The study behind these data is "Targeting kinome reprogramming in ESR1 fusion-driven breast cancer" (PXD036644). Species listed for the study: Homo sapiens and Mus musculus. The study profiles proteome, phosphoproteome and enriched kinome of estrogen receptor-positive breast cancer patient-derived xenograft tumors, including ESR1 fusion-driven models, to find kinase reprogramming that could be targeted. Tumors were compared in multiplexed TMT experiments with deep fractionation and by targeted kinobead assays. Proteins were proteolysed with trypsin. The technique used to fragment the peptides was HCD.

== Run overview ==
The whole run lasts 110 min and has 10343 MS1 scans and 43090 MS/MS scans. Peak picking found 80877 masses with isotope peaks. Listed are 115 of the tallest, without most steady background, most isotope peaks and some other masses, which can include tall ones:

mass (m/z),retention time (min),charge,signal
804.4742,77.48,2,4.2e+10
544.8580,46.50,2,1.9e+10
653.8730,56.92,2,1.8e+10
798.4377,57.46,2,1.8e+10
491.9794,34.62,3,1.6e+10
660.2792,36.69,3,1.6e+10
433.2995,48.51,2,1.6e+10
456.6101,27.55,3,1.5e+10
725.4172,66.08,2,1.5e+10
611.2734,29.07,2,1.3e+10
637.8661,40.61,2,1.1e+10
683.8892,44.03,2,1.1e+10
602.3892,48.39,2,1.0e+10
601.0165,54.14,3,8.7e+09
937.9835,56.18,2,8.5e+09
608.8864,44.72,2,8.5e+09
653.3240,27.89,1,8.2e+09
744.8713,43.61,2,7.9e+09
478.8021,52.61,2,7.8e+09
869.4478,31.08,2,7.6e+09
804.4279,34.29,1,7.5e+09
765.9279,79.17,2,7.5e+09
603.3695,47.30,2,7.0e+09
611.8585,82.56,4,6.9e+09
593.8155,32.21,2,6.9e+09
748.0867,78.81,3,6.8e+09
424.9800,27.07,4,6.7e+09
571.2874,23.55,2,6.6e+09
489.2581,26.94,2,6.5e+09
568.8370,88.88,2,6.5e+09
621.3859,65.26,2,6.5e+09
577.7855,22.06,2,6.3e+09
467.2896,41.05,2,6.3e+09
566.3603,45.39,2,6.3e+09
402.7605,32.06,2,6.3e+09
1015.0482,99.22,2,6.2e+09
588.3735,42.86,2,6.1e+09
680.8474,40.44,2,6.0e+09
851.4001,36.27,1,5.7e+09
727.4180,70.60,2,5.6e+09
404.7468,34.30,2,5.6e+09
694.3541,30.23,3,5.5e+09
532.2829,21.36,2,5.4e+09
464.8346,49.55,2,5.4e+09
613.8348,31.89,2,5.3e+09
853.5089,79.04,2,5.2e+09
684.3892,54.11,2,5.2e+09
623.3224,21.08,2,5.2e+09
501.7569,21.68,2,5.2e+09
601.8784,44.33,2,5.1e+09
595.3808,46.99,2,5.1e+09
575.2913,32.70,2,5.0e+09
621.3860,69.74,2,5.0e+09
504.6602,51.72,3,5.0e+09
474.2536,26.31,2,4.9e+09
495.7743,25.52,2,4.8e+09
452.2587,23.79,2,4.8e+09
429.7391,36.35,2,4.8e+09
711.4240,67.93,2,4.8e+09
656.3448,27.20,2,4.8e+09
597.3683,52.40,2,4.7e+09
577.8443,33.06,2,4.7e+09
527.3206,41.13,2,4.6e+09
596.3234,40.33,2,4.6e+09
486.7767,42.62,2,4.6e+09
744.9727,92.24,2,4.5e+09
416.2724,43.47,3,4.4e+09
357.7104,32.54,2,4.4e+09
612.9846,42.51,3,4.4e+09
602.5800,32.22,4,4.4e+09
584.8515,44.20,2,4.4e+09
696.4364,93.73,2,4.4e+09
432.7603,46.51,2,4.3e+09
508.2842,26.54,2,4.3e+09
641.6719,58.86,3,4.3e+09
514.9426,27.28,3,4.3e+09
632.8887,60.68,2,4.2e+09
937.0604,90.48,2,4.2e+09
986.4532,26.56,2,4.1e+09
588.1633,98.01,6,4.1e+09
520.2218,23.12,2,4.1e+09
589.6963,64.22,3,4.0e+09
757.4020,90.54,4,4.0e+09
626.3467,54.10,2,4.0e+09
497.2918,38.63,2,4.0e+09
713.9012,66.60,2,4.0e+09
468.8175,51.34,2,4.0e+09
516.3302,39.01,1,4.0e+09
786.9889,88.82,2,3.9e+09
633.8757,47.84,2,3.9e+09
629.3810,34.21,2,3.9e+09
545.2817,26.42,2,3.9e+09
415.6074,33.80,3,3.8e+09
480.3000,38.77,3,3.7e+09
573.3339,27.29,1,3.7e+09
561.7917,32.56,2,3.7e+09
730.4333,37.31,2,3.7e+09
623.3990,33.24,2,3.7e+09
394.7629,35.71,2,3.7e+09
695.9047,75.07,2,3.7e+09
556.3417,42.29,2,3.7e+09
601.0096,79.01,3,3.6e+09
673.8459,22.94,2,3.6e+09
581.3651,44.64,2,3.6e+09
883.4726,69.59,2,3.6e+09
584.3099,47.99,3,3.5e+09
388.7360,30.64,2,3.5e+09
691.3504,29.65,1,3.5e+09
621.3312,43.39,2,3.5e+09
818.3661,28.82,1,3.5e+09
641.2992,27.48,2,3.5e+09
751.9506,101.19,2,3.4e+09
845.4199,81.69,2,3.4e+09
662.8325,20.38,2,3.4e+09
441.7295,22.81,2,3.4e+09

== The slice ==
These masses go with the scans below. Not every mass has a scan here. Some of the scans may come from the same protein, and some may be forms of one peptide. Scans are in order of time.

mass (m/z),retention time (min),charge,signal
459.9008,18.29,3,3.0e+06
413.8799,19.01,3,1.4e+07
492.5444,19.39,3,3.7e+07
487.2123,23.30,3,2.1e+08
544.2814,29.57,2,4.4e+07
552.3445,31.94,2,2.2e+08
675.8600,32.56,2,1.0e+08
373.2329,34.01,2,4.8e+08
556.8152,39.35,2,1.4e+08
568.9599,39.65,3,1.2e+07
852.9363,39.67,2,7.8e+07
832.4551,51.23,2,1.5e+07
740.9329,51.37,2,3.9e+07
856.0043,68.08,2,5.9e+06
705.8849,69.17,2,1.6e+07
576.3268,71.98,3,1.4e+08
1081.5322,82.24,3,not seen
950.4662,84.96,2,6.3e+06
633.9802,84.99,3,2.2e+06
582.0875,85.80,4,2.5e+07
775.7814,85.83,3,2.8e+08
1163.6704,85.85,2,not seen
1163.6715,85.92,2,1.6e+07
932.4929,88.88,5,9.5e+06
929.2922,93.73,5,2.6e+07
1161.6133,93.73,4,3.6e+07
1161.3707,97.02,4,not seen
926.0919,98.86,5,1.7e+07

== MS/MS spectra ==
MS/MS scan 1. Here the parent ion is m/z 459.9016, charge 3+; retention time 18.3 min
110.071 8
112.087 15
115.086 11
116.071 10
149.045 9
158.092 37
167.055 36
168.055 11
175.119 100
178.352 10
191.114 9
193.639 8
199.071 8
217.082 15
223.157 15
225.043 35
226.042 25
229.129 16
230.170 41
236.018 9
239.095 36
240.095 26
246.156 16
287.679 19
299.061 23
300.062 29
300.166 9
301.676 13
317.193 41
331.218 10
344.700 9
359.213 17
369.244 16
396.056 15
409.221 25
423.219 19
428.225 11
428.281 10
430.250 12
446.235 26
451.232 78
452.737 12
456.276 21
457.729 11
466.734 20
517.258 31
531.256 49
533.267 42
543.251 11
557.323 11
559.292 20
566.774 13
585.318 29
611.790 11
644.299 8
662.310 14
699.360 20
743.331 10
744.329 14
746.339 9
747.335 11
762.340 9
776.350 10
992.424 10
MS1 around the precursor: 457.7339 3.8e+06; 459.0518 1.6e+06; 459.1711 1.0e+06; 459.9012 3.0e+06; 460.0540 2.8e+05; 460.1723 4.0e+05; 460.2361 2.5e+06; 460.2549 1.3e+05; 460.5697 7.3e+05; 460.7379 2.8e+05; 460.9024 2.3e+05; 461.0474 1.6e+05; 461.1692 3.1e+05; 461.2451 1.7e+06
Matched peaks: imm(R-NH3) (112.09); y1-NH3 (158.09); y1 (175.12); b1(2+) (193.64); internal SE-H2O (199.07); internal SE (217.08); y2-NH3 (229.13); tag ion (230.17); y2 (246.16); y3-NH3 (300.17); b3(2+) (301.68); y3 (317.19); b5(2+) (423.22); y4-H2O (428.23); y4 (446.24); b2-NH3 (456.28); b6-H2O(2+) (457.73); b6(2+) (466.73); b7(2+) (531.26); y5 (533.27); b8(2+) (566.77); b3-NH3 (585.32); y6-H2O (644.30); y6 (662.31); b4-NH3 (699.36); y7 (776.35); y9 (992.42)
Putative IDs: {"[TMT6plex]-RSENESEAAR": "99%"}
From: Vacuolar protein sorting-associated protein 4B (VPS4B, O75351, Homo sapiens)

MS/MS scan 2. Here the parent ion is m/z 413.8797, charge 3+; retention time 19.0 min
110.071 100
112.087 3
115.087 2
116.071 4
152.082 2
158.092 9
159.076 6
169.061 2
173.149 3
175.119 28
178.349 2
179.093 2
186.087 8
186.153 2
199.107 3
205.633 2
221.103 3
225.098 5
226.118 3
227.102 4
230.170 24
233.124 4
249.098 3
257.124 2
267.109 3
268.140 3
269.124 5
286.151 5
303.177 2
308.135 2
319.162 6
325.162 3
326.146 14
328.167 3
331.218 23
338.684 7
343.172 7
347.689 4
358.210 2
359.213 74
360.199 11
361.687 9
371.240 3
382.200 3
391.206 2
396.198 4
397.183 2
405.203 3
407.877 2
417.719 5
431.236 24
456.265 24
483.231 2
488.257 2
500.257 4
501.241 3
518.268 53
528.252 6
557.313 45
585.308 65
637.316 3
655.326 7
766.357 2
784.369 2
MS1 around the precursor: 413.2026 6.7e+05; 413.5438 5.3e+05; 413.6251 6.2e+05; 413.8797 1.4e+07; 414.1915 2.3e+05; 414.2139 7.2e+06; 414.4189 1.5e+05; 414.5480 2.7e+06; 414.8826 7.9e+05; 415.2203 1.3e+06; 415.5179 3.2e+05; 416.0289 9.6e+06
Matched peaks: imm(H) (110.07); imm(R-NH3) (112.09); y1-NH3 (158.09); internal SA (159.08); y1 (175.12); internal GQ (186.09); internal PE-CO (199.11); internal HS (225.10); internal PE (227.10); tag ion (230.17); internal EH-H2O (249.10); internal AGQ (257.12); internal EH (267.11); y2-NH3 (286.15); y2 (303.18); y6-H2O(2+) (319.16); y6(2+) (328.17); a1 (331.22); y3-NH3 (343.17); b1 (359.21); y3 (360.20); b4(2+) (361.69); b5-H2O(2+) (396.20); b5(2+) (405.20); precursor-H2O(3+) (407.88); y4 (431.24); b2 (456.27); y5-H2O (500.26); y5-NH3 (501.24); y5 (518.27); a3 (557.31); b3 (585.31); y6-H2O (637.32); y6 (655.33); y7-H2O (766.36); y7 (784.37)
Putative IDs: {"[TMT6plex]-EPEHSAGQR": "99%"}
From: Guanine nucleotide exchange factor VAV3 (VAV3, Q9UKW4, Homo sapiens)

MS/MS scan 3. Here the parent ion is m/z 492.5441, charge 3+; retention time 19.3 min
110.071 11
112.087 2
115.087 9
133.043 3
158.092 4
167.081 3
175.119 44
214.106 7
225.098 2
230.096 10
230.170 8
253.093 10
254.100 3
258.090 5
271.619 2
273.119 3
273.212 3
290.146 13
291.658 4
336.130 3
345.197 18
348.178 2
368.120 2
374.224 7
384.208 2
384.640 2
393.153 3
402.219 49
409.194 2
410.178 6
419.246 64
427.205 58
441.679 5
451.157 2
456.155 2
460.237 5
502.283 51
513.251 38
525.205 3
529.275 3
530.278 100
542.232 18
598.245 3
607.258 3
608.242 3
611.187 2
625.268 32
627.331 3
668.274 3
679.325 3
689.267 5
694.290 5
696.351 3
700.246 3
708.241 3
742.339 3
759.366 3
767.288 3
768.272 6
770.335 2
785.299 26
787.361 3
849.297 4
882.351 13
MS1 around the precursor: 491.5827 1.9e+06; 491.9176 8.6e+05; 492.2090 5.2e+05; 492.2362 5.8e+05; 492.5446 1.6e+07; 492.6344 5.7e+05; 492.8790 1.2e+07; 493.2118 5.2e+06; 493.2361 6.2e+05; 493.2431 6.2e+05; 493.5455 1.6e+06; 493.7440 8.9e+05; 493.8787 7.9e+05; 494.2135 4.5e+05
Matched peaks: imm(H) (110.07); imm(R-NH3) (112.09); imm(C(cam)) (133.04); y1-NH3 (158.09); y1 (175.12); y3(2+) (214.11); internal DH-CO (225.10); internal PC[Carbamidomethyl]-CO (230.10); tag ion (230.17); internal DH (253.09); internal PC[Carbamidomethyl] (258.09); y4(2+) (271.62); y2-NH3 (273.12); y2 (290.15); y5-H2O(2+) (336.13); b1 (345.20); internal DHD (368.12); a2 (374.22); b2-H2O (384.21); b2 (402.22); y3-H2O (409.19); y3-NH3 (410.18); y3 (427.21); a3 (502.28); b3-NH3 (513.25); y4-NH3 (525.21); b3 (530.28); y4 (542.23); y5-CH4SO (625.27); b4 (627.33); y5 (689.27); a5 (759.37); b5-NH3 (770.34); y6-CH4SO (785.30); b5 (787.36); y6 (849.30); y7-CH4SO (882.35)
Putative IDs: {"[TMT6plex]-DGQPC[Carbamidomethyl]M[Oxidation]DHDR": "99%"}
From: Leucine--tRNA ligase, cytoplasmic (LARS1, Q9P2J5, Homo sapiens)

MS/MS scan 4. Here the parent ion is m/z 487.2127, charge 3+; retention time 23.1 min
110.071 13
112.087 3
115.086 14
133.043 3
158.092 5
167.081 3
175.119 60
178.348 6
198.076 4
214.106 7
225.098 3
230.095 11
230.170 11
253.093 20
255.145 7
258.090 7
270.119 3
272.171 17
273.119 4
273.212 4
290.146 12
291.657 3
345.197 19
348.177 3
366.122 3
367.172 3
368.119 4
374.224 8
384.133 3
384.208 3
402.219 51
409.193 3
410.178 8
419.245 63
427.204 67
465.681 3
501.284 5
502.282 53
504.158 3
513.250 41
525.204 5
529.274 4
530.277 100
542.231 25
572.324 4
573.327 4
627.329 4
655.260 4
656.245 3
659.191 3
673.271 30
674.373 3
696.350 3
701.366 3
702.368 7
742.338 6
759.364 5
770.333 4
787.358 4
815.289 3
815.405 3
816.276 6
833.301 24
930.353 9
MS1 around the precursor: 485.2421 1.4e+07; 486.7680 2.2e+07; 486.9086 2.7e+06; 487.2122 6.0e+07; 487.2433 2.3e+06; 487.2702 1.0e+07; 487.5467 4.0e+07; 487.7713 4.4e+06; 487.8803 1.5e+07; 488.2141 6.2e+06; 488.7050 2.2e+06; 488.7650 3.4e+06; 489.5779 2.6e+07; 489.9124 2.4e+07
Against scan 3, the neutral mass is about 15.99 Da lighter. The peaks in common include that scan's b3, b4, b5, y1, y2, y3, y3(2+) and y4. Moved by the same mass: scan 3's y5 to 673.27, y6 to 833.30.
Matched peaks: imm(H) (110.07); imm(R-NH3) (112.09); imm(C(cam)) (133.04); y1-NH3 (158.09); y1 (175.12); y3(2+) (214.11); internal DH-CO (225.10); internal PC[Carbamidomethyl]-CO (230.10); tag ion (230.17); internal DH (253.09); internal PC[Carbamidomethyl] (258.09); y2-NH3 (273.12); y2 (290.15); b1 (345.20); internal DHD (368.12); a2 (374.22); internal MDH (384.13); b2-H2O (384.21); b2 (402.22); y3-H2O (409.19); y3-NH3 (410.18); y3 (427.20); y7(2+) (465.68); a3 (502.28); internal PC[Carbamidomethyl]MD (504.16); b3-NH3 (513.25); y4-NH3 (525.20); b3 (530.28); y4 (542.23); b4 (627.33); y5-H2O (655.26); y5-NH3 (656.25); y5 (673.27); a5 (759.36); b5-NH3 (770.33); b5 (787.36); y6-H2O (815.29); y6-NH3 (816.28); y6 (833.30); y7 (930.35)
Putative IDs: {"[TMT6plex]-DGQPC[Carbamidomethyl]MDHDR": "99%"}
From: Leucine--tRNA ligase, cytoplasmic (LARS1, Q9P2J5, Homo sapiens)

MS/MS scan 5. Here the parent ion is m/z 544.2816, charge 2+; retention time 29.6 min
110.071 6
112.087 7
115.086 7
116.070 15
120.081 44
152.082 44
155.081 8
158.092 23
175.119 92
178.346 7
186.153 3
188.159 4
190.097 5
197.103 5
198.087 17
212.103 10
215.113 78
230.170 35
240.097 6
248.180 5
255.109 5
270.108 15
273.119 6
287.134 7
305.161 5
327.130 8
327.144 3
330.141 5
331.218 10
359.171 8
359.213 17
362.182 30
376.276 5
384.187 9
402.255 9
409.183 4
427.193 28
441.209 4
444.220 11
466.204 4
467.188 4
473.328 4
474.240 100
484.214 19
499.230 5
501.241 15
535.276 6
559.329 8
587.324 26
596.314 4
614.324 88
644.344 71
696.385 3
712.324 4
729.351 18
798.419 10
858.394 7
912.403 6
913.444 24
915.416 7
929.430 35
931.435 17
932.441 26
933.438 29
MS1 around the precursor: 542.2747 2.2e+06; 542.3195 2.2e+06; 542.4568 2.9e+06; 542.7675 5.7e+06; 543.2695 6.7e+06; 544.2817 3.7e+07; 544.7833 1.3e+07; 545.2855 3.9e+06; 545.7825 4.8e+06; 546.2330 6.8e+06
Matched peaks: imm(R-NH3) (112.09); internal GP (155.08); y1-NH3 (158.09); y1 (175.12); internal GPG (212.10); tag ion (230.17); internal PGD (270.11); y2-NH3 (273.12); internal GPGD (327.13); y3-NH3 (330.14); a1 (331.22); b1 (359.21); y4-NH3 (427.19); y4 (444.22); b2 (474.24); y5-NH3 (484.21); y5 (501.24); precursor-H2O(2+) (535.28); a3 (559.33); b3 (587.32); y6-H2O (596.31); y6 (614.32); b4 (644.34); y7-NH3 (712.32); y7 (729.35); b6 (798.42); b7 (913.44)
Putative IDs: {"[TMT6plex]-EDLGPGDR": "99%"}
From: Solute carrier family 38 member 10 (SLC38A10, Q9HBR0, Homo sapiens)

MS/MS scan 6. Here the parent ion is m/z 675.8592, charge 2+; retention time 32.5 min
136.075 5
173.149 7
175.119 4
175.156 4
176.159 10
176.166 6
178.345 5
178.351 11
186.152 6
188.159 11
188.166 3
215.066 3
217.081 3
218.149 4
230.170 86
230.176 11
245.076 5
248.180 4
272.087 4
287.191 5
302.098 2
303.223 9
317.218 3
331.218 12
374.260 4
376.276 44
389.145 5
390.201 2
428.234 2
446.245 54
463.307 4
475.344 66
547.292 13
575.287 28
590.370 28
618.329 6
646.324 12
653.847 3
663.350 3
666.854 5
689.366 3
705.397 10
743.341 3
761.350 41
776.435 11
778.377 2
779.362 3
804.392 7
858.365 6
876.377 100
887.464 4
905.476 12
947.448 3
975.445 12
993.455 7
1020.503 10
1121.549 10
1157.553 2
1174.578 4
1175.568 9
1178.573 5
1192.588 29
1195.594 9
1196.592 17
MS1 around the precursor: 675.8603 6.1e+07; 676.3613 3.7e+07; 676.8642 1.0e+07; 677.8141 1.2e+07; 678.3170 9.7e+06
Matched peaks: internal DE-CO (217.08); tag ion (230.17); internal DE (245.08); internal ADD (302.10); a1 (303.22); b1 (331.22); y1 (376.28); b2-H2O (428.23); b2 (446.25); y2 (475.34); a3 (547.29); b3 (575.29); y3 (590.37); a4 (618.33); b4 (646.32); precursor-H2O(2+) (666.85); y4 (705.40); b5-H2O (743.34); b5 (761.35); y5 (776.44); b6-H2O (858.37); b6 (876.38); y6-H2O (887.46); y6 (905.48); a7 (947.45); b7 (975.45); y7 (1020.50)
Putative IDs: {"[TMT6plex]-TDEADDVK[TMT6plex]": "99%"}
From: Ribosome quality control complex subunit NEMF (NEMF, O60524, Homo sapiens)

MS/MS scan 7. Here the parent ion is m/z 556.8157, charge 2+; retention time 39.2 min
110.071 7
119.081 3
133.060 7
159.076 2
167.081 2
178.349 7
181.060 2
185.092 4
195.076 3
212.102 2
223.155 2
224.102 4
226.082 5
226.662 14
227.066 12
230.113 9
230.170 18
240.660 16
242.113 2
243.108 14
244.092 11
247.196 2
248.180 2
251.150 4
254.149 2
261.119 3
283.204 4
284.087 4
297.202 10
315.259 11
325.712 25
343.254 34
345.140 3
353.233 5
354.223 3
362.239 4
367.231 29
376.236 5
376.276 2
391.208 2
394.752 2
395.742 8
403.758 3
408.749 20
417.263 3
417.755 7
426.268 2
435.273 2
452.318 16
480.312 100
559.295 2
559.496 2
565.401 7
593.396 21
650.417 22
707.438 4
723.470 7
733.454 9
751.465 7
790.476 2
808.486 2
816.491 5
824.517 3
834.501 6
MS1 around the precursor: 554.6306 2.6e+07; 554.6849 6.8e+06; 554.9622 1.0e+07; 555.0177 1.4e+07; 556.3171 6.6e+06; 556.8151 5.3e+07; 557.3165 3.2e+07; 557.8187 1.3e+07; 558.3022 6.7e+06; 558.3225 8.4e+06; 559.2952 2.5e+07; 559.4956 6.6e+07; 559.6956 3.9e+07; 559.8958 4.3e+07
Matched peaks: imm(H) (110.07); y1 (133.06); internal GT (159.08); internal TQ-H2O (212.10); internal HL-CO (223.16); internal TQ (230.11); tag ion (230.17); y2-H2O (243.11); y2-NH3 (244.09); internal HL (251.15); y2 (261.12); a1 (315.26); b4(2+) (325.71); b1 (343.25); y3-NH3 (345.14); b5-H2O(2+) (367.23); b5(2+) (376.24); b6-H2O(2+) (417.76); a2 (452.32); b2 (480.31); a3 (565.40); b3 (593.40); b4 (650.42); a5 (723.47); b5-H2O (733.45); b5 (751.47); b6-H2O (834.50)
Putative IDs: {"[TMT6plex]-LHLGTTQN": "99%"}
From: Vacuolar protein sorting-associated protein 4B (VPS4B, O75351, Homo sapiens)

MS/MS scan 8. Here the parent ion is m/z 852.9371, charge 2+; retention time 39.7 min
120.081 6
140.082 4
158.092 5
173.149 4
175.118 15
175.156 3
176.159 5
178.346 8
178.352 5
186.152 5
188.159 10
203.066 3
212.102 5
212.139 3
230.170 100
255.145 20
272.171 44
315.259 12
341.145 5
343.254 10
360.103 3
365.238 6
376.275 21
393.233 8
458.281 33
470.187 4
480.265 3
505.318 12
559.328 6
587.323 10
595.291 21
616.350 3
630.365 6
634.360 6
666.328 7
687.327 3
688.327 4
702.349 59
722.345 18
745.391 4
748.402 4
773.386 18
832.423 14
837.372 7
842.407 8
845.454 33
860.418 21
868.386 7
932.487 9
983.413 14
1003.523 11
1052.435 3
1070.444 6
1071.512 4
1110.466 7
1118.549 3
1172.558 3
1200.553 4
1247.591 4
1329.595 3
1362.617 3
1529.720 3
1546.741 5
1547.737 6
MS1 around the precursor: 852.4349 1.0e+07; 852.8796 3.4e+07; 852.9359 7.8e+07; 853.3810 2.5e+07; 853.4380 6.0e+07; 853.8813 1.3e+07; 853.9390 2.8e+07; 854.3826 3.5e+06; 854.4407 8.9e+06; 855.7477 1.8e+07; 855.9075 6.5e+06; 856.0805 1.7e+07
Matched peaks: internal PN (212.10); tag ion (230.17); a1 (315.26); internal PNE (341.15); b1 (343.25); internal DED (360.10); y1 (376.28); b2 (458.28); internal PNEE (470.19); y2 (505.32); a3 (559.33); b3 (587.32); y3-H2O (616.35); y3 (634.36); b4 (702.35); a5 (745.39); y4 (748.40); b5 (773.39); a6 (832.42); b6-H2O (842.41); y5 (845.45); b6 (860.42); y6 (932.49); y7 (1003.52); b8 (1071.51); y8 (1118.55); a9 (1172.56); b9 (1200.55); y9 (1247.59); b10 (1329.60); y10 (1362.62)
Putative IDs: {"[TMT6plex]-LDEDASPNEEK[TMT6plex]": "99%"}
From: Kinesin light chain 2 (KLC2, Q9H0B6, Homo sapiens)
Probable co-eluting peptide: [TMT6plex]-YSDASDDSFSEPR, 2+, precursor 852.88. Ions: y1 (175.12); y2 (272.17); b2 (480.27); b3 (595.29); b4 (666.33); y6 (722.35); y7 (837.37); b6 (868.39); b7 (983.41); b8 (1070.44); y10 (1110.47)

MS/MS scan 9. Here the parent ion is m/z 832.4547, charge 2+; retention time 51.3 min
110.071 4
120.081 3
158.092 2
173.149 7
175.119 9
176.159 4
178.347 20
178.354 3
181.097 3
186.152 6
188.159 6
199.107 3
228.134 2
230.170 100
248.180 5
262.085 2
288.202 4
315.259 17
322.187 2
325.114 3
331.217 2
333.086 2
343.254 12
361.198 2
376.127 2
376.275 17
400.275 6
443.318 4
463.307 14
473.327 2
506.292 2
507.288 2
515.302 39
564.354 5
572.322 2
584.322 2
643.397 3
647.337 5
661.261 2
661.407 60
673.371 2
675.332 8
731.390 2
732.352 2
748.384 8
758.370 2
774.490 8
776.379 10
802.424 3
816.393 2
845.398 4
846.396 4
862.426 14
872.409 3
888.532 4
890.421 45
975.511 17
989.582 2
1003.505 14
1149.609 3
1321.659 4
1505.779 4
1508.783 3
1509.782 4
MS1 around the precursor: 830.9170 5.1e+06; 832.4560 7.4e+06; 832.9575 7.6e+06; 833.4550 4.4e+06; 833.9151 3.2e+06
Matched peaks: internal PT-H2O (181.10); internal PT (199.11); internal NL (228.13); tag ion (230.17); internal C[Carbamidomethyl]T (262.09); a1 (315.26); internal GDC[Carbamidomethyl] (333.09); b1 (343.25); internal C[Carbamidomethyl]TN (376.13); y1 (376.28); b2 (400.28); y2 (463.31); b3 (515.30); y3 (564.35); y4-H2O (643.40); a4 (647.34); y4 (661.41); b4 (675.33); a5 (748.38); b5-H2O (758.37); y5 (774.49); b5 (776.38); a6 (862.43); b6-H2O (872.41); y6 (888.53); b6 (890.42); a7 (975.51); y7 (989.58); b7 (1003.51); y8 (1149.61); y10 (1321.66)
Putative IDs: {"[TMT6plex]-IGDC[Carbamidomethyl]TNLPTSK[TMT6plex]": "99%"}
From: Sulfide:quinone oxidoreductase, mitochondrial (SQOR, Q9Y6N5, Homo sapiens)

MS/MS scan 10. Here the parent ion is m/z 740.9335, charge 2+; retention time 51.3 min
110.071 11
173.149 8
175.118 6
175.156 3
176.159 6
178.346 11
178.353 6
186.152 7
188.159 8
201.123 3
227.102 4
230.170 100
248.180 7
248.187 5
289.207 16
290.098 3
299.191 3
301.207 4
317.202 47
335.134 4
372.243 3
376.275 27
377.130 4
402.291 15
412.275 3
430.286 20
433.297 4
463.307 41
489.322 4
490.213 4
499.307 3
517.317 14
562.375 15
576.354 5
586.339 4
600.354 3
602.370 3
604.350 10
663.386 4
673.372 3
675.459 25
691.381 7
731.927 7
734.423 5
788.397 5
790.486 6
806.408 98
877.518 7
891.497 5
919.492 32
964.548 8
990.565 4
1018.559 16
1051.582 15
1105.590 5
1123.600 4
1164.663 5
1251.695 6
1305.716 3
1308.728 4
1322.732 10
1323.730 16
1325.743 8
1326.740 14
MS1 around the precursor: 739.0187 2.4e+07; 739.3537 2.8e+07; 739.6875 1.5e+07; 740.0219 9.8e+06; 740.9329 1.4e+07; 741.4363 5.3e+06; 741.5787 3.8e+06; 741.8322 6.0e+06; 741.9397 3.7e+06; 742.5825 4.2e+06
Matched peaks: internal IS (201.12); tag ion (230.17); a1 (289.21); internal SSD (290.10); b1 (317.20); y1 (376.28); internal SSSD (377.13); a2 (402.29); b2-H2O (412.28); b2 (430.29); y2 (463.31); a3 (489.32); b3-H2O (499.31); b3 (517.32); y3 (562.38); a4 (576.35); b4-H2O (586.34); b4 (604.35); a5 (663.39); b5-H2O (673.37); y4 (675.46); b5 (691.38); precursor-H2O(2+) (731.93); b6-H2O (788.40); y5 (790.49); b6 (806.41); y6 (877.52); a7 (891.50); b7 (919.49); y7 (964.55); a8 (990.57); b8 (1018.56); y8 (1051.58); b9 (1105.59); y9 (1164.66)
Putative IDs: {"[TMT6plex]-SISSSDLVSK[TMT6plex]": "99%"}
From: Vacuolar protein sorting-associated protein 4B (VPS4B, O75351, Homo sapiens)

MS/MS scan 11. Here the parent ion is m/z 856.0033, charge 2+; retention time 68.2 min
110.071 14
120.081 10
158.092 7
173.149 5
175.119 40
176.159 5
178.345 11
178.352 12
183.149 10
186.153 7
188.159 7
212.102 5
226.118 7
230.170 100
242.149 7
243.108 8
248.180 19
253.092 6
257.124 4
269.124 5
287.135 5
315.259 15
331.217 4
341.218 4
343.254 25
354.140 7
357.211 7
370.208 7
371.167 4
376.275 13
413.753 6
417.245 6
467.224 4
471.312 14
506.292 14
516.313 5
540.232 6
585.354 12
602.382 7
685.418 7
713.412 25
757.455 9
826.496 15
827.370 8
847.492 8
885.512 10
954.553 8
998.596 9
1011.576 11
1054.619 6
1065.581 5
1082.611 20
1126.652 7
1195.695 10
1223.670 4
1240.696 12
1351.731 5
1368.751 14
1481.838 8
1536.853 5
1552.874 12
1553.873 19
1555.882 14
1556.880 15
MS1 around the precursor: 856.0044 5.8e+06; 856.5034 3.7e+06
Matched peaks: y1-NH3 (158.09); y1 (175.12); tag ion (230.17); internal QL (242.15); internal QN (243.11); internal QGA (257.12); y2-NH3 (287.14); a1 (315.26); internal GAIV (341.22); b1 (343.25); internal QLQ (370.21); internal QNQ (371.17); y3 (417.25); b2 (471.31); y4 (516.31); b3 (585.35); a4 (685.42); b4 (713.41); y7 (757.46); b5 (826.50); precursor-NH3(2+) (847.49); y8 (885.51); b6 (954.55); y9 (998.60); b7 (1011.58); a8 (1054.62); b8-NH3 (1065.58); b8 (1082.61); y10 (1126.65); b9 (1195.70); y11-NH3 (1223.67); y11 (1240.70); y12-NH3 (1351.73); y12 (1368.75)
Putative IDs: {"[TMT6plex]-LQNQLQGAIVIER": "99%"}
From: Vacuolar protein sorting-associated protein 4B (VPS4B, O75351, Homo sapiens)

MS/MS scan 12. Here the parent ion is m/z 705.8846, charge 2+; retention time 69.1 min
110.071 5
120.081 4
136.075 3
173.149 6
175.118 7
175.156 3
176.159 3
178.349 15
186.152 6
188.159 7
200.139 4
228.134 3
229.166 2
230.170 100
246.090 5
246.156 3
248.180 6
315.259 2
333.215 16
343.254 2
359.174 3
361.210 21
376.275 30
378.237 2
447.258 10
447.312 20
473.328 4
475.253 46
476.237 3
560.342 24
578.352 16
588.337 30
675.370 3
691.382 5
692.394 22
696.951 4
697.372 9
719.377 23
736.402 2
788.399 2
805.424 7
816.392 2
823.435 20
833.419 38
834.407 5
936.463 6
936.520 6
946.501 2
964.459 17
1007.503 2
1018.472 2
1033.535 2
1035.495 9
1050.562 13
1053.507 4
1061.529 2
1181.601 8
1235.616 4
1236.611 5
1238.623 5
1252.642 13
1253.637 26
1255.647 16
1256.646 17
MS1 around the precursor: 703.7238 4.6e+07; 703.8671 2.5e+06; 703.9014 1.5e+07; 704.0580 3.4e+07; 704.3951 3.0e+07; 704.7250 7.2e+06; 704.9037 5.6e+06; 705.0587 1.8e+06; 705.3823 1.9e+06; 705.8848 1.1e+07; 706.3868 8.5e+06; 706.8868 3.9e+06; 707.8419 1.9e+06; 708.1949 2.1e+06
Matched peaks: internal NL-CO (200.14); internal NL (228.13); tag ion (230.17); internal MN (246.09); a1 (333.22); internal NLM (359.17); b1 (361.21); y1 (376.28); a2 (447.26); y2 (447.31); b2 (475.25); a3 (560.34); y3 (578.35); b3 (588.34); y4-NH3 (675.37); a4 (691.38); y4 (692.39); precursor-NH3(2+) (697.37); b4 (719.38); a5 (805.42); b5-NH3 (816.39); y5 (823.44); b5 (833.42); a6 (936.46); y6 (936.52); b6 (964.46); a7 (1007.50); b7-NH3 (1018.47); y7-NH3 (1033.54); b7 (1035.50); y7 (1050.56)
Putative IDs: {"[TMT6plex]-MNLMNMAK[TMT6plex]": "99%"}
From: Isoform 3 of Protein RUFY3 (RUFY3, Q7L099-3, Homo sapiens) (or a close relative)

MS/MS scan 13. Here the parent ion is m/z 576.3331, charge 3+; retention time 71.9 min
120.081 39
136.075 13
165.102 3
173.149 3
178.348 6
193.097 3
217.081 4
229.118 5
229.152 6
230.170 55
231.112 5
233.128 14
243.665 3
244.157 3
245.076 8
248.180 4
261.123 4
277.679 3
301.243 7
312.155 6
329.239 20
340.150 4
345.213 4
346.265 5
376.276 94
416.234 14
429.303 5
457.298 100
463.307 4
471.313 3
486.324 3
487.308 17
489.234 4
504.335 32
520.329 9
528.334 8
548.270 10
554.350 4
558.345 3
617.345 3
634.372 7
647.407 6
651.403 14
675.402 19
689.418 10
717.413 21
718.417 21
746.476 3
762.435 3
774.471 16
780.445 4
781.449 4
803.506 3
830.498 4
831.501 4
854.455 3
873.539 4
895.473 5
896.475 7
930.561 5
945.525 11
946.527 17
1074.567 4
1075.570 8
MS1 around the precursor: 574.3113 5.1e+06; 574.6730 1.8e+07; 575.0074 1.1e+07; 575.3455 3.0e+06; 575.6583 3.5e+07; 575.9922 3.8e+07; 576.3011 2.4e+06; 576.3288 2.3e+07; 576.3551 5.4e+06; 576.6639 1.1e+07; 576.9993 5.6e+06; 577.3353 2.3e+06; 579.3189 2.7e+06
Matched peaks: imm(F) (120.08); imm(Y) (136.08); tag ion (230.17); y1 (376.28); y2 (463.31); b2 (471.31); y3 (520.33); b3 (528.33); y4-NH3 (617.35); y4 (634.37); a4 (647.41); b4 (675.40); a5 (746.48); b5 (774.47); y6 (854.46); b6 (873.54); b7 (930.56)
Putative IDs: {"[TMT6plex]-LQGFVVGYNGSK[TMT6plex]": "99%"}
From: Intraflagellar transport protein 122 homolog (IFT122, Q9HBG6, Homo sapiens)

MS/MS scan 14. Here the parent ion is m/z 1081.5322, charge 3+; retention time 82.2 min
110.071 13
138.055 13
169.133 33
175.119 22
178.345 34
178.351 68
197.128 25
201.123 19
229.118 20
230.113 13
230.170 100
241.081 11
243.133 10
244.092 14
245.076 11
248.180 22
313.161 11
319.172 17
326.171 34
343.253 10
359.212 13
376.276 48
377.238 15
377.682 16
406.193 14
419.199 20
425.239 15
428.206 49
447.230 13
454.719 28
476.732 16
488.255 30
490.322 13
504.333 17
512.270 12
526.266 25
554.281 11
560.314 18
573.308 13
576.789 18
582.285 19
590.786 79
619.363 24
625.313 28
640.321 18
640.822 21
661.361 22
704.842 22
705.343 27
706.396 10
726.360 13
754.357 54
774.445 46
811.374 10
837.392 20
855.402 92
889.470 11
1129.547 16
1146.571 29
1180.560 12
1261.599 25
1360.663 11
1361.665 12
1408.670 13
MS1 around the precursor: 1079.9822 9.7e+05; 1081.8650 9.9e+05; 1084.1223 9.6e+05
Matched peaks: imm(H) (110.07); internal PV-CO (169.13); y1 (175.12); internal PV (197.13); internal VE-CO (201.12); internal VE (229.12); internal TQ (230.11); tag ion (230.17); internal EL (243.13); internal DQ (244.09); internal ED (245.08); b3(2+) (313.16); y3 (319.17); internal PVE (326.17); b1 (359.21); b4(2+) (377.68); b5-H2O(2+) (419.20); internal PVEV (425.24); b5(2+) (428.21); y4 (447.23); b6(2+) (476.73); b2 (488.26); b7(2+) (526.27); internal PVEVE (554.28); y5 (560.31); b8(2+) (590.79); b3 (625.31); b9(2+) (640.32); b9(2+) isotope (640.82); y6 (661.36); b10(2+) (704.84); b10(2+) isotope (705.34); a4 (726.36); b4 (754.36); y7 (774.45); b5-H2O (837.39); b5 (855.40); y8 (889.47); y10-NH3 (1129.55); y10 (1146.57); b8 (1180.56); y11 (1261.60); y12 (1360.66); y12 isotope (1361.67); b10 (1408.67)
Putative IDs: {"[TMT6plex]-EEHETPVEVELMTQVDQEDITLQSGR at M+1": "98%"}
From: Ribosome quality control complex subunit NEMF (NEMF, O60524, Homo sapiens)

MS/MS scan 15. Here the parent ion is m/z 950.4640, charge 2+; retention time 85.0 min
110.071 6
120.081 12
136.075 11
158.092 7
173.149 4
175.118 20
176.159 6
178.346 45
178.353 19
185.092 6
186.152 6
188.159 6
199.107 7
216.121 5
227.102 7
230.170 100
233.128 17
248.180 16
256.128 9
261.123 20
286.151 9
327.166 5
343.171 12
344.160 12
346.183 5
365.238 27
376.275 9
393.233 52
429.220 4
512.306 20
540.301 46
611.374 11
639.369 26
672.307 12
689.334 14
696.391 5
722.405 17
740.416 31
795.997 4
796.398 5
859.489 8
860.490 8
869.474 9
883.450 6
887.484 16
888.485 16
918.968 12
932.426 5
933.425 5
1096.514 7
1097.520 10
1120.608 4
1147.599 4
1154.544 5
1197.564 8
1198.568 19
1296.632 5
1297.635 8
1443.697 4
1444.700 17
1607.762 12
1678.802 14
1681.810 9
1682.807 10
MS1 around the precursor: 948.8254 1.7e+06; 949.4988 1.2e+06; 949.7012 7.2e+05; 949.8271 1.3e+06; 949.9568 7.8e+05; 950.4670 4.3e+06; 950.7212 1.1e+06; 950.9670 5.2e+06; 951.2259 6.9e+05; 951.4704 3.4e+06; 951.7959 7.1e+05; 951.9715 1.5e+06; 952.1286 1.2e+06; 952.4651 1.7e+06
Matched peaks: imm(F) (120.08); imm(Y) (136.08); y1-NH3 (158.09); y1 (175.12); tag ion (230.17); y3 (346.18); a1 (365.24); b1 (393.23); y4-CH4SO (429.22); a2 (512.31); b2 (540.30); a3 (611.37); b3 (639.37); y11-NH3(2+) (672.31); y6-CH4SO (689.33); b4-H2O (722.41); b4 (740.42); a5 (859.49); b5-H2O (869.47); b5 (887.48); b5 isotope (888.49); y9-CH4SO (1096.51); b7 (1147.60); y10-CH4SO (1197.56); y11-CH4SO (1296.63); y11-CH4SO isotope (1297.64); y12-CH4SO (1443.70)
Putative IDs: {"[TMT6plex]-YFVTFPYPYM[Oxidation]NGR": "99%"}
From: Leucine--tRNA ligase, cytoplasmic (LARS1, Q9P2J5, Homo sapiens)

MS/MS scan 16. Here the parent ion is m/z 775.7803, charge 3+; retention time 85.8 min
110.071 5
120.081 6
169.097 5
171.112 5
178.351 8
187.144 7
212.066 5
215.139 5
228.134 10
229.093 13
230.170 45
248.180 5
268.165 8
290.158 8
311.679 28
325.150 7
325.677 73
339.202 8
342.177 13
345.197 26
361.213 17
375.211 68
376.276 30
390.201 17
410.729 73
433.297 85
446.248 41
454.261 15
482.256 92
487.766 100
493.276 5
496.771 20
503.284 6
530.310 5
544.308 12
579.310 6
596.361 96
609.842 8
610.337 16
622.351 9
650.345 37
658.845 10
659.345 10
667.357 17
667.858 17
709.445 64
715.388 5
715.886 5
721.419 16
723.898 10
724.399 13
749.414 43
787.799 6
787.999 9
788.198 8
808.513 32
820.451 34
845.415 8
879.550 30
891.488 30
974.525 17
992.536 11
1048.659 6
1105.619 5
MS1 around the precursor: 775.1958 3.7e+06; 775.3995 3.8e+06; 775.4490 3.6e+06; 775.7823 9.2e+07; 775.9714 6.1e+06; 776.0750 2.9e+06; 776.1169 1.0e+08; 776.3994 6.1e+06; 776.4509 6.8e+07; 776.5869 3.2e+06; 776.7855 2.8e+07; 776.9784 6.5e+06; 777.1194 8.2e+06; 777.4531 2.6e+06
Matched peaks: imm(H) (110.07); internal PA (169.10); internal AV (171.11); internal TL-CO (187.14); internal TL (215.14); internal LN (228.13); internal NN (229.09); tag ion (230.17); internal PAV (268.17); b3(2+) (290.16); b4(2+) (325.68); internal PAVA (339.20); internal LNN (342.18); b1 (345.20); b5(2+) (375.21); y1 (376.28); b6(2+) (410.73); y2 (433.30); b7(2+) (446.25); a2 (454.26); b2 (482.26); b8-H2O(2+) (487.77); b8(2+) (496.77); b9-H2O(2+) (544.31); b3 (579.31); y3 (596.36); b10(2+) (610.34); a4 (622.35); b4 (650.35); b11-NH3(2+) (658.85); b11-NH3(2+) isotope (659.35); b11(2+) (667.36); b11(2+) isotope (667.86); y4 (709.45); b12-NH3(2+) (715.39); b12-NH3(2+) isotope (715.89); a5 (721.42); b12(2+) (723.90); b12(2+) isotope (724.40); b5 (749.41); y5 (808.51); b6 (820.45); y6 (879.55); b7 (891.49); b8-H2O (974.53); b8 (992.54); b9 (1105.62)
Putative IDs: {"[TMT6plex]-DHPAVAATLNNLAVLYGK[TMT6plex]": "99%"}
From: Kinesin light chain 2 (KLC2, Q9H0B6, Homo sapiens) (or a close relative)

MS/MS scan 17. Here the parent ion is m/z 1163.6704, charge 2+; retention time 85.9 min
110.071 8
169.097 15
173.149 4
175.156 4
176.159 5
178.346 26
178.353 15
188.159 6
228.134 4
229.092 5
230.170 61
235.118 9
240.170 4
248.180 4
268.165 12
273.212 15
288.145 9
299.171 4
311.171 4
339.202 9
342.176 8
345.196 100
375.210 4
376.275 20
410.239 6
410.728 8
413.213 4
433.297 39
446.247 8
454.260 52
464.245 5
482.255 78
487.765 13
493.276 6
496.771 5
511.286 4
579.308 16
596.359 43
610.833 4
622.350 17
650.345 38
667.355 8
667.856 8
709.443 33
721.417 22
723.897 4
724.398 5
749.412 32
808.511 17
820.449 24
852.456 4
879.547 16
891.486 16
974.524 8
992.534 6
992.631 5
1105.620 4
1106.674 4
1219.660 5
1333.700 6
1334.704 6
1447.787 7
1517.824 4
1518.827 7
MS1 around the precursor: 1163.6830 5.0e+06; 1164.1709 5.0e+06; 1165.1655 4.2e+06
Matched peaks: imm(H) (110.07); internal PA (169.10); internal LN (228.13); internal NN (229.09); tag ion (230.17); internal HP (235.12); internal PAV (268.17); internal NLA (299.17); internal PAVA (339.20); internal LNN (342.18); b1 (345.20); y1 (376.28); internal PAVAA (410.24); internal NNLA (413.21); y2 (433.30); a2 (454.26); b2-H2O (464.25); b2 (482.26); internal PAVAAT (511.29); b3 (579.31); y3 (596.36); a4 (622.35); b4 (650.35); b11(2+) (667.36); b11(2+) isotope (667.86); y4 (709.44); a5 (721.42); b12(2+) (723.90); b12(2+) isotope (724.40); b5 (749.41); y5 (808.51); b6 (820.45); y6 (879.55); b7 (891.49); b8-H2O (974.52); b8 (992.53); y7 (992.63); b9 (1105.62); y8 (1106.67); b10 (1219.66); b11 (1333.70); b11 isotope (1334.70); b13 (1517.82); b13 isotope (1518.83)
Putative IDs: {"[TMT6plex]-DHPAVAATLNNLAVLYGK[TMT6plex] at M+1": "99%"}
From: Kinesin light chain 2 (KLC2, Q9H0B6, Homo sapiens) (or a close relative)

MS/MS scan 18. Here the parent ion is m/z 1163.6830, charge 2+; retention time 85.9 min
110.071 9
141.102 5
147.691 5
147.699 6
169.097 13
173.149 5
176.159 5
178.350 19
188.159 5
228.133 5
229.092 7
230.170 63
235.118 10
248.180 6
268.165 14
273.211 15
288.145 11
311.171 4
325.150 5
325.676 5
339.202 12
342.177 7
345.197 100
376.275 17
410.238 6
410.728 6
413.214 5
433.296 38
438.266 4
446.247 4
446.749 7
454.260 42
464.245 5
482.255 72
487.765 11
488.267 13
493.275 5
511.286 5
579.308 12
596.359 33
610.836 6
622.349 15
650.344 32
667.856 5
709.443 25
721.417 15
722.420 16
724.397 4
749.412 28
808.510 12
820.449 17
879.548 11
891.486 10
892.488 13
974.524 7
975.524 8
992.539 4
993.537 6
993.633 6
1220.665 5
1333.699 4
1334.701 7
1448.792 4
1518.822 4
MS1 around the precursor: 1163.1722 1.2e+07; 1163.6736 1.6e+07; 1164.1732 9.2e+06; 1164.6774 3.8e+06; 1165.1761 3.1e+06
Matched peaks: imm(H) (110.07); internal PA-CO (141.10); internal PA (169.10); internal LN (228.13); internal NN (229.09); tag ion (230.17); internal HP (235.12); internal PAV (268.17); internal PAVA (339.20); internal LNN (342.18); b1 (345.20); y1 (376.28); internal PAVAA (410.24); internal NNLA (413.21); y2 (433.30); a2 (454.26); b2-H2O (464.25); b2 (482.26); internal PAVAAT (511.29); b3 (579.31); y3 (596.36); a4 (622.35); b4 (650.34); y4 (709.44); a5 (721.42); a5 isotope (722.42); b5 (749.41); y5 (808.51); b6 (820.45); y6 (879.55); b7 (891.49); b7 isotope (892.49); b8-H2O (974.52); b17(2+) (975.52); b8 (992.54); b8 isotope (993.54); b11 (1333.70); b11 isotope (1334.70)
Putative IDs: {"[TMT6plex]-DHPAVAATLNNLAVLYGK[TMT6plex] at M+1": "70%", "[TMT6plex]-DHPAVAATLN[Deamidated]NLAVLYGK[TMT6plex]": "10%", "[TMT6plex]-DHPAVAATLNN[Deamidated]LAVLYGK[TMT6plex]": "5%"}
From: Kinesin light chain 2 (KLC2, Q9H0B6, Homo sapiens) (or a close relative)

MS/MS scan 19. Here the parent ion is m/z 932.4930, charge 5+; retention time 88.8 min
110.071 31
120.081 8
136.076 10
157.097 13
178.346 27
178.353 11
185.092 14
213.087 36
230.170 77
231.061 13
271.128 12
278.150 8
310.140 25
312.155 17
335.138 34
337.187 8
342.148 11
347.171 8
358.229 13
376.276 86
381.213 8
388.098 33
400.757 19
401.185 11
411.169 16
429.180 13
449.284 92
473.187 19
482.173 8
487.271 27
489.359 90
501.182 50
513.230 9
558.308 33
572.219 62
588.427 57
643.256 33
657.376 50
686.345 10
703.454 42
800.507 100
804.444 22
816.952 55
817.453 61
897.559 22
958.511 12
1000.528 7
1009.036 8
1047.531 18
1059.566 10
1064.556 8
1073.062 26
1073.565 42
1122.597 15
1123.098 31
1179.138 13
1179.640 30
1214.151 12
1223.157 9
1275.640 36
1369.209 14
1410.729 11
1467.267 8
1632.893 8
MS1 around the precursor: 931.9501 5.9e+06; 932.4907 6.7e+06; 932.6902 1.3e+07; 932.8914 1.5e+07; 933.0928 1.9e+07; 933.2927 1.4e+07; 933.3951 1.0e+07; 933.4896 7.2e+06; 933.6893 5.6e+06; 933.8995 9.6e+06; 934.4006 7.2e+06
Matched peaks: imm(H) (110.07); imm(F) (120.08); imm(Y) (136.08); internal SP-CO (157.10); internal SP (185.09); internal PD (213.09); tag ion (230.17); internal PPD (310.14); internal PDV (312.16); internal PPM[Oxidation] (342.15); b1 (358.23); y1 (376.28); y5(2+) (400.76); internal PPM[Oxidation]S (429.18); y6(2+) (449.28); b2 (487.27); y2 (489.36); internal PGETQ (513.23); b3 (558.31); y3 (588.43); b4 (657.38); y4 (703.45); y5 (800.51); b5 (804.44); b10(2+) (816.95); b10(2+) isotope (817.45); y6 (897.56); b13(2+) (958.51); b14-NH3(2+) (1000.53); b14(2+) (1009.04); b7 (1047.53); b15-NH3(2+) (1064.56); b15(2+) (1073.06); b15(2+) isotope (1073.57); b16(2+) (1122.60); b16(2+) isotope (1123.10); b17(2+) (1179.14); b17(2+) isotope (1179.64); b18-NH3(2+) (1214.15); b9 (1275.64); b10 (1632.89)
Putative IDs: {"[TMT6plex]-QEAVFENLDK[TMT6plex]PGETQVISYEM[Oxidation]LHVTPPM[Oxidation]SPPDVLK[TMT6plex]": "99%"}
From: Sulfide:quinone oxidoreductase, mitochondrial (SQOR, Q9Y6N5, Homo sapiens)

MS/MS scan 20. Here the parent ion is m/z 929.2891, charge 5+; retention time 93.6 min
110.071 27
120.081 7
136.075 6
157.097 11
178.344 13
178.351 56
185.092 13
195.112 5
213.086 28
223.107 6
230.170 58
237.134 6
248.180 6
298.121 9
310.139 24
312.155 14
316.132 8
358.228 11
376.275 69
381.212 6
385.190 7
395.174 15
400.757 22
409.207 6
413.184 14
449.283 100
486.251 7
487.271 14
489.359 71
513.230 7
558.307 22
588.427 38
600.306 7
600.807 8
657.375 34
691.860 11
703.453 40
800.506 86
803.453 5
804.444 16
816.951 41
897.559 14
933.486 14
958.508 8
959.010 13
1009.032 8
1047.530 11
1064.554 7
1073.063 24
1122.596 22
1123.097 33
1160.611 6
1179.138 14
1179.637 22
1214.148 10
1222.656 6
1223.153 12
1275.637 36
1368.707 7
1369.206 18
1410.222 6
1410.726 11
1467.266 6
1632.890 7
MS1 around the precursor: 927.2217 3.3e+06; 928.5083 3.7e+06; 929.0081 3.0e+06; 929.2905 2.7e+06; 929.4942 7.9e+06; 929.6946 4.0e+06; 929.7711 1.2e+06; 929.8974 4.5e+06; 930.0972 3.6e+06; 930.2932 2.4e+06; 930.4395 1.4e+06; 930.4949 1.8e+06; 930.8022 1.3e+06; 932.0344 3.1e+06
Against scan 19, the neutral mass is about 16.02 Da lighter. Shared peaks include that scan's y1, y2, y3, y4, y5, y5(2+), y6 and y6(2+).
Matched peaks: imm(H) (110.07); imm(F) (120.08); imm(Y) (136.08); internal SP-CO (157.10); internal SP (185.09); internal PP (195.11); internal PD (213.09); tag ion (230.17); internal HV (237.13); internal PPD (310.14); internal PDV (312.16); b1 (358.23); y1 (376.28); y5(2+) (400.76); internal PPDV (409.21); y6(2+) (449.28); b2 (487.27); y2 (489.36); internal PGETQ (513.23); b3 (558.31); y3 (588.43); b4 (657.38); y4 (703.45); y5 (800.51); b5 (804.44); b10(2+) (816.95); y6 (897.56); b6 (933.49); b13(2+) (958.51); b13(2+) isotope (959.01); b14(2+) (1009.03); b7 (1047.53); b15-NH3(2+) (1064.55); b15(2+) (1073.06); b16(2+) (1122.60); b16(2+) isotope (1123.10); b8 (1160.61); b17(2+) (1179.14); b17(2+) isotope (1179.64); b18-NH3(2+) (1214.15); b18(2+) (1222.66); b18(2+) isotope (1223.15); b9 (1275.64); b20(2+) (1368.71); b20(2+) isotope (1369.21); b10 (1632.89)
Putative IDs: {"[TMT6plex]-QEAVFENLDK[TMT6plex]PGETQVISYEMLHVTPPM[Oxidation]SPPDVLK[TMT6plex]": "70%", "[TMT6plex]-QEAVFENLDK[TMT6plex]PGETQVISYEM[Oxidation]LHVTPPMSPPDVLK[TMT6plex]": "30%"}
From: Sulfide:quinone oxidoreductase, mitochondrial (SQOR, Q9Y6N5, Homo sapiens)

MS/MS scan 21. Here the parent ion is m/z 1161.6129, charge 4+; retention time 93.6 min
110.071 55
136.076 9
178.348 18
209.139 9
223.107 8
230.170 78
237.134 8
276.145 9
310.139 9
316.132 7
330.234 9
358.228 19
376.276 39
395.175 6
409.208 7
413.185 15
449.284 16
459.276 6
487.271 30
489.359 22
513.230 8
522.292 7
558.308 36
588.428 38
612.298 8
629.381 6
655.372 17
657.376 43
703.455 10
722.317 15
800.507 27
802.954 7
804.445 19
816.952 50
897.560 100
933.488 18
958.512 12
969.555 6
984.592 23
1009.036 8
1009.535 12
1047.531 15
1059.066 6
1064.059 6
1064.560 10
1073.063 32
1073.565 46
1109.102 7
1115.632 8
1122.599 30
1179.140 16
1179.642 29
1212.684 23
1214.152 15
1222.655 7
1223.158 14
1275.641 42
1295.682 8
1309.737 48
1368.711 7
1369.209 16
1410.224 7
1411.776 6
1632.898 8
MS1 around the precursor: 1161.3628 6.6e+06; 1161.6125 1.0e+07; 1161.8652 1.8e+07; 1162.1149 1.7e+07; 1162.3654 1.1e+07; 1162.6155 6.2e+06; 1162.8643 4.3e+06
Matched peaks: imm(H) (110.07); imm(Y) (136.08); internal HV-CO (209.14); tag ion (230.17); internal HV (237.13); internal PPD (310.14); internal PMS (316.13); a1 (330.23); b1 (358.23); y1 (376.28); internal PPDV (409.21); internal PPMS (413.19); y6(2+) (449.28); a2 (459.28); b2 (487.27); y2 (489.36); internal PGETQ (513.23); internal PPDVL (522.29); b3 (558.31); y3 (588.43); internal PGETQV (612.30); a4 (629.38); y10(2+) (655.37); b4 (657.38); y4 (703.46); y5 (800.51); b5 (804.45); b10(2+) (816.95); y6 (897.56); b6 (933.49); b13(2+) (958.51); y7 (984.59); b14(2+) (1009.04); y16-H2O(2+) (1009.54); b7 (1047.53); b15-H2O(2+) (1064.06); b15-NH3(2+) (1064.56); b15(2+) (1073.06); b15(2+) isotope (1073.57); y8 (1115.63); b16(2+) (1122.60); b17(2+) (1179.14); b17(2+) isotope (1179.64); y9 (1212.68); b18-NH3(2+) (1214.15); b18(2+) (1222.66); b18(2+) isotope (1223.16); b9 (1275.64); b19-NH3(2+) (1295.68); y10 (1309.74); b20(2+) (1368.71); b20(2+) isotope (1369.21); b10 (1632.90)
Putative IDs: {"[TMT6plex]-QEAVFENLDK[TMT6plex]PGETQVISYEM[Oxidation]LHVTPPMSPPDVLK[TMT6plex] at M+1": "85%", "[TMT6plex]-QEAVFENLDK[TMT6plex]PGETQVISYEMLH[Oxidation]VTPPMSPPDVLK[TMT6plex] at M+1": "10%"}
From: Sulfide:quinone oxidoreductase, mitochondrial (SQOR, Q9Y6N5, Homo sapiens)

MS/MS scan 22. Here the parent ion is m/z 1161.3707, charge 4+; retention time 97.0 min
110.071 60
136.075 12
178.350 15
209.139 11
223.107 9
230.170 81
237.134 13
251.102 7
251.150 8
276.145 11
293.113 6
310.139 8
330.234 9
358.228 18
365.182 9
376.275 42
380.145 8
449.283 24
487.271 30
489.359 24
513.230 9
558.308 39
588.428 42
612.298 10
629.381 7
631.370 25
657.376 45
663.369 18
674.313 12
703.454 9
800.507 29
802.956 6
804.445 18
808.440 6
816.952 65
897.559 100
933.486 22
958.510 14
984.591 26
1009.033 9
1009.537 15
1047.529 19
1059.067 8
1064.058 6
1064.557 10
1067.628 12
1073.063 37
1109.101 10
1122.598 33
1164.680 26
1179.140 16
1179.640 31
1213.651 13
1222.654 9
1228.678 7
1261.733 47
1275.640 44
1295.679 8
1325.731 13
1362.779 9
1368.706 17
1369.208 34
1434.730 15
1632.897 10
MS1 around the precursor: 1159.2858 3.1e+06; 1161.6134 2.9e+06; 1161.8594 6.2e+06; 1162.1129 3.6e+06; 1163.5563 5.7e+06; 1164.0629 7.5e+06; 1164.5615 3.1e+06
Relative to scan 19, this peptide measures about 15.97 Da lighter. The peaks in common include scan 19's b17(2+), y1, y2, y3, y4, y5, y6 and y6(2+).
Matched peaks: imm(H) (110.07); imm(Y) (136.08); internal HV-CO (209.14); internal SY-CO (223.11); tag ion (230.17); internal HV (237.13); internal SY (251.10); internal LH (251.15); internal YE (293.11); internal PPD (310.14); a1 (330.23); b1 (358.23); y1 (376.28); internal SYE (380.15); y6(2+) (449.28); b2 (487.27); y2 (489.36); internal PGETQ (513.23); b3 (558.31); y3 (588.43); internal PGETQV (612.30); a4 (629.38); y10-CH4SO(2+) (631.37); b4 (657.38); y10(2+) (663.37); y4 (703.45); y5 (800.51); b5 (804.45); b10-NH3(2+) (808.44); b10(2+) (816.95); y6 (897.56); b6 (933.49); b13(2+) (958.51); y7 (984.59); b14(2+) (1009.03); y16-H2O(2+) (1009.54); b7 (1047.53); b15-H2O(2+) (1064.06); b15-NH3(2+) (1064.56); y8-CH4SO (1067.63); b15(2+) (1073.06); b16(2+) (1122.60); y9-CH4SO (1164.68); b17(2+) (1179.14); b17(2+) isotope (1179.64); b18-H2O(2+) (1213.65); b18(2+) (1222.65); y9 (1228.68); y10-CH4SO (1261.73); b9 (1275.64); b19-NH3(2+) (1295.68); y10 (1325.73); y11-CH4SO (1362.78); b20(2+) (1368.71); b20(2+) isotope (1369.21); b10 (1632.90)
Putative IDs: {"[TMT6plex]-QEAVFENLDK[TMT6plex]PGETQVISYEMLHVTPPM[Oxidation]SPPDVLK[TMT6plex]": "90%"}
From: Sulfide:quinone oxidoreductase, mitochondrial (SQOR, Q9Y6N5, Homo sapiens)

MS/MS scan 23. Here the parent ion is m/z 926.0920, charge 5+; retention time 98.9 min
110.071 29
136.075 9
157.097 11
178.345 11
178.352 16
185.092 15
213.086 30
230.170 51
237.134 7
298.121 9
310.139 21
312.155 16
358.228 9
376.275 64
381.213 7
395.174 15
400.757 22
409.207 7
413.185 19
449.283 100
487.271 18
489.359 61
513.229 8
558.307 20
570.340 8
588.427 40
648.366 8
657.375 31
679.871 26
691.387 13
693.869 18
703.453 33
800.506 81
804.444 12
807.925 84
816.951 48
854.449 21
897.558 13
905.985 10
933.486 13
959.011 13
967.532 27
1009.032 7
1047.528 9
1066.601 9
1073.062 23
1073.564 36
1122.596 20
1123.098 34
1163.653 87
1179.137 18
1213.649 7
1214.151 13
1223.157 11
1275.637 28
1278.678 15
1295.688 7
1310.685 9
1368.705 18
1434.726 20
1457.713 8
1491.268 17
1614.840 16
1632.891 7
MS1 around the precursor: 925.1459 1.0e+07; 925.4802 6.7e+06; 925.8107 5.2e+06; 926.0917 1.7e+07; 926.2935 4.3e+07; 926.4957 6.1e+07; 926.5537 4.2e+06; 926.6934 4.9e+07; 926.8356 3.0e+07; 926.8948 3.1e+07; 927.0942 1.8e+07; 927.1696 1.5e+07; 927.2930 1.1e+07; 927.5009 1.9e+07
Compared with scan 22, the neutral mass is about 16.03 Da lighter. The peaks in common include scan 22's b20(2+), y1, y2, y3, y4, y5, y6 and y6(2+).
Matched peaks: imm(H) (110.07); imm(Y) (136.08); internal SP-CO (157.10); internal SP (185.09); internal PD (213.09); tag ion (230.17); internal HV (237.13); internal PPD (310.14); internal PDV (312.16); b1 (358.23); y1 (376.28); y5(2+) (400.76); internal PPDV (409.21); internal PPMS (413.19); y6(2+) (449.28); b2 (487.27); y2 (489.36); internal PGETQ (513.23); b3 (558.31); internal DK[TMT6plex]P (570.34); y3 (588.43); b4 (657.38); y4 (703.45); y5 (800.51); b5 (804.44); b10(2+) (816.95); y6 (897.56); b6 (933.49); b14(2+) (1009.03); b7 (1047.53); b15(2+) (1073.06); b15(2+) isotope (1073.56); b16(2+) (1122.60); b16(2+) isotope (1123.10); b17(2+) (1179.14); b18-H2O(2+) (1213.65); b18-NH3(2+) (1214.15); b9 (1275.64); b20(2+) (1368.71); b10 (1632.89)
Putative IDs: {"[TMT6plex]-QEAVFENLDK[TMT6plex]PGETQVISYEMLHVTPPMSPPDVLK[TMT6plex]": "99%"}
From: Sulfide:quinone oxidoreductase, mitochondrial (SQOR, Q9Y6N5, Homo sapiens)

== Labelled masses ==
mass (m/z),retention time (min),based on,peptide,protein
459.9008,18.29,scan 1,[TMT6plex]-RSENESEAAR,VPS4B
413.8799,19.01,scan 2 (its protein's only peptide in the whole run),[TMT6plex]-EPEHSAGQR,VAV3 (rests on one peptide)
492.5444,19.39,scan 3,[TMT6plex]-DGQPC[Carbamidomethyl]M[Oxidation]DHDR,LARS1
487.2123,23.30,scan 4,[TMT6plex]-DGQPC[Carbamidomethyl]MDHDR,LARS1
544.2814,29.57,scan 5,[TMT6plex]-EDLGPGDR,SLC38A10
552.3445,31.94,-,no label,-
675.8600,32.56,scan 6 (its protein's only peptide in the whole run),[TMT6plex]-TDEADDVK[TMT6plex],NEMF (rests on one peptide)
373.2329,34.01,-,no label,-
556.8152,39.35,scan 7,[TMT6plex]-LHLGTTQN,VPS4B
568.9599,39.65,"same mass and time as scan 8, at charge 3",[TMT6plex]-LDEDASPNEEK[TMT6plex],KLC2
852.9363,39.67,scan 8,[TMT6plex]-LDEDASPNEEK[TMT6plex],KLC2
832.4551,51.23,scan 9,[TMT6plex]-IGDC[Carbamidomethyl]TNLPTSK[TMT6plex],SQOR
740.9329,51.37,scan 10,[TMT6plex]-SISSSDLVSK[TMT6plex],VPS4B
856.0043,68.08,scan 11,[TMT6plex]-LQNQLQGAIVIER,VPS4B
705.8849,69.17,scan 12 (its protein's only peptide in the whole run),[TMT6plex]-MNLMNMAK[TMT6plex],RUFY3 (or a close relative) (rests on one peptide)
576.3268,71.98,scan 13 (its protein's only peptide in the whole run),[TMT6plex]-LQGFVVGYNGSK[TMT6plex],IFT122 (rests on one peptide)
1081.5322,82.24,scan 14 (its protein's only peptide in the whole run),[TMT6plex]-EEHETPVEVELMTQVDQEDITLQSGR at M+1,NEMF (rests on one peptide)
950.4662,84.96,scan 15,[TMT6plex]-YFVTFPYPYM[Oxidation]NGR,LARS1
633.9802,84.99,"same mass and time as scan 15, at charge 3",[TMT6plex]-YFVTFPYPYM[Oxidation]NGR,LARS1
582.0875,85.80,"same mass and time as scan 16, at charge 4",[TMT6plex]-DHPAVAATLNNLAVLYGK[TMT6plex],KLC2 (or a close relative)
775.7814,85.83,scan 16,[TMT6plex]-DHPAVAATLNNLAVLYGK[TMT6plex],KLC2 (or a close relative)
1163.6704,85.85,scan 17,[TMT6plex]-DHPAVAATLNNLAVLYGK[TMT6plex] at M+1,KLC2 (or a close relative)
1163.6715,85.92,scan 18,[TMT6plex]-DHPAVAATLNNLAVLYGK[TMT6plex] at M+1 (uncertain),KLC2 (or a close relative)
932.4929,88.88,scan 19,[TMT6plex]-QEAVFENLDK[TMT6plex]PGETQVISYEM[Oxidation]LHVTPPM[Oxidation]SPPDVLK[TMT6plex],SQOR
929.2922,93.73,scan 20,[TMT6plex]-QEAVFENLDK[TMT6plex]PGETQVISYEMLHVTPPM[Oxidation]SPPDVLK[TMT6plex] (site uncertain),SQOR
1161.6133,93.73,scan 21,[TMT6plex]-QEAVFENLDK[TMT6plex]PGETQVISYEM[Oxidation]LHVTPPMSPPDVLK[TMT6plex] at M+1 (site uncertain),SQOR
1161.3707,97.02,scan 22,[TMT6plex]-QEAVFENLDK[TMT6plex]PGETQVISYEMLHVTPPM[Oxidation]SPPDVLK[TMT6plex],SQOR
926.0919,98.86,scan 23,[TMT6plex]-QEAVFENLDK[TMT6plex]PGETQVISYEMLHVTPPMSPPDVLK[TMT6plex],SQOR

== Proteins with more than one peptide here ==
- Scans 1, 7, 10 and 11: 4 peptides of Vacuolar protein sorting-associated protein 4B (VPS4B, O75351, Homo sapiens). These scans cover residues 116-128, 198-207, 243-252 and 312-319 of its 444 residues.
- Scans 3, 4 and 15: 2 peptides of Leucine--tRNA ligase, cytoplasmic (LARS1, Q9P2J5, Homo sapiens). These scans cover residues 46-58 and 244-253 of its 1176 residues.
- Scans 6 and 14: 2 peptides of Ribosome quality control complex subunit NEMF (NEMF, O60524, Homo sapiens). These scans cover residues 139-146 and 710-735 of its 1076 residues.
- Scans 8, 16, 17 and 18: 2 peptides of Kinesin light chain 2 (KLC2, Q9H0B6, Homo sapiens). These scans cover residues 146-156 and 277-294 of its 622 residues. 1 of the peptides could also come from a close relative.
- Scans 9, 19, 20, 21, 22 and 23: 2 peptides of Sulfide:quinone oxidoreductase, mitochondrial (SQOR, Q9Y6N5, Homo sapiens). These scans cover residues 271-305 and 334-344 of its 450 residues.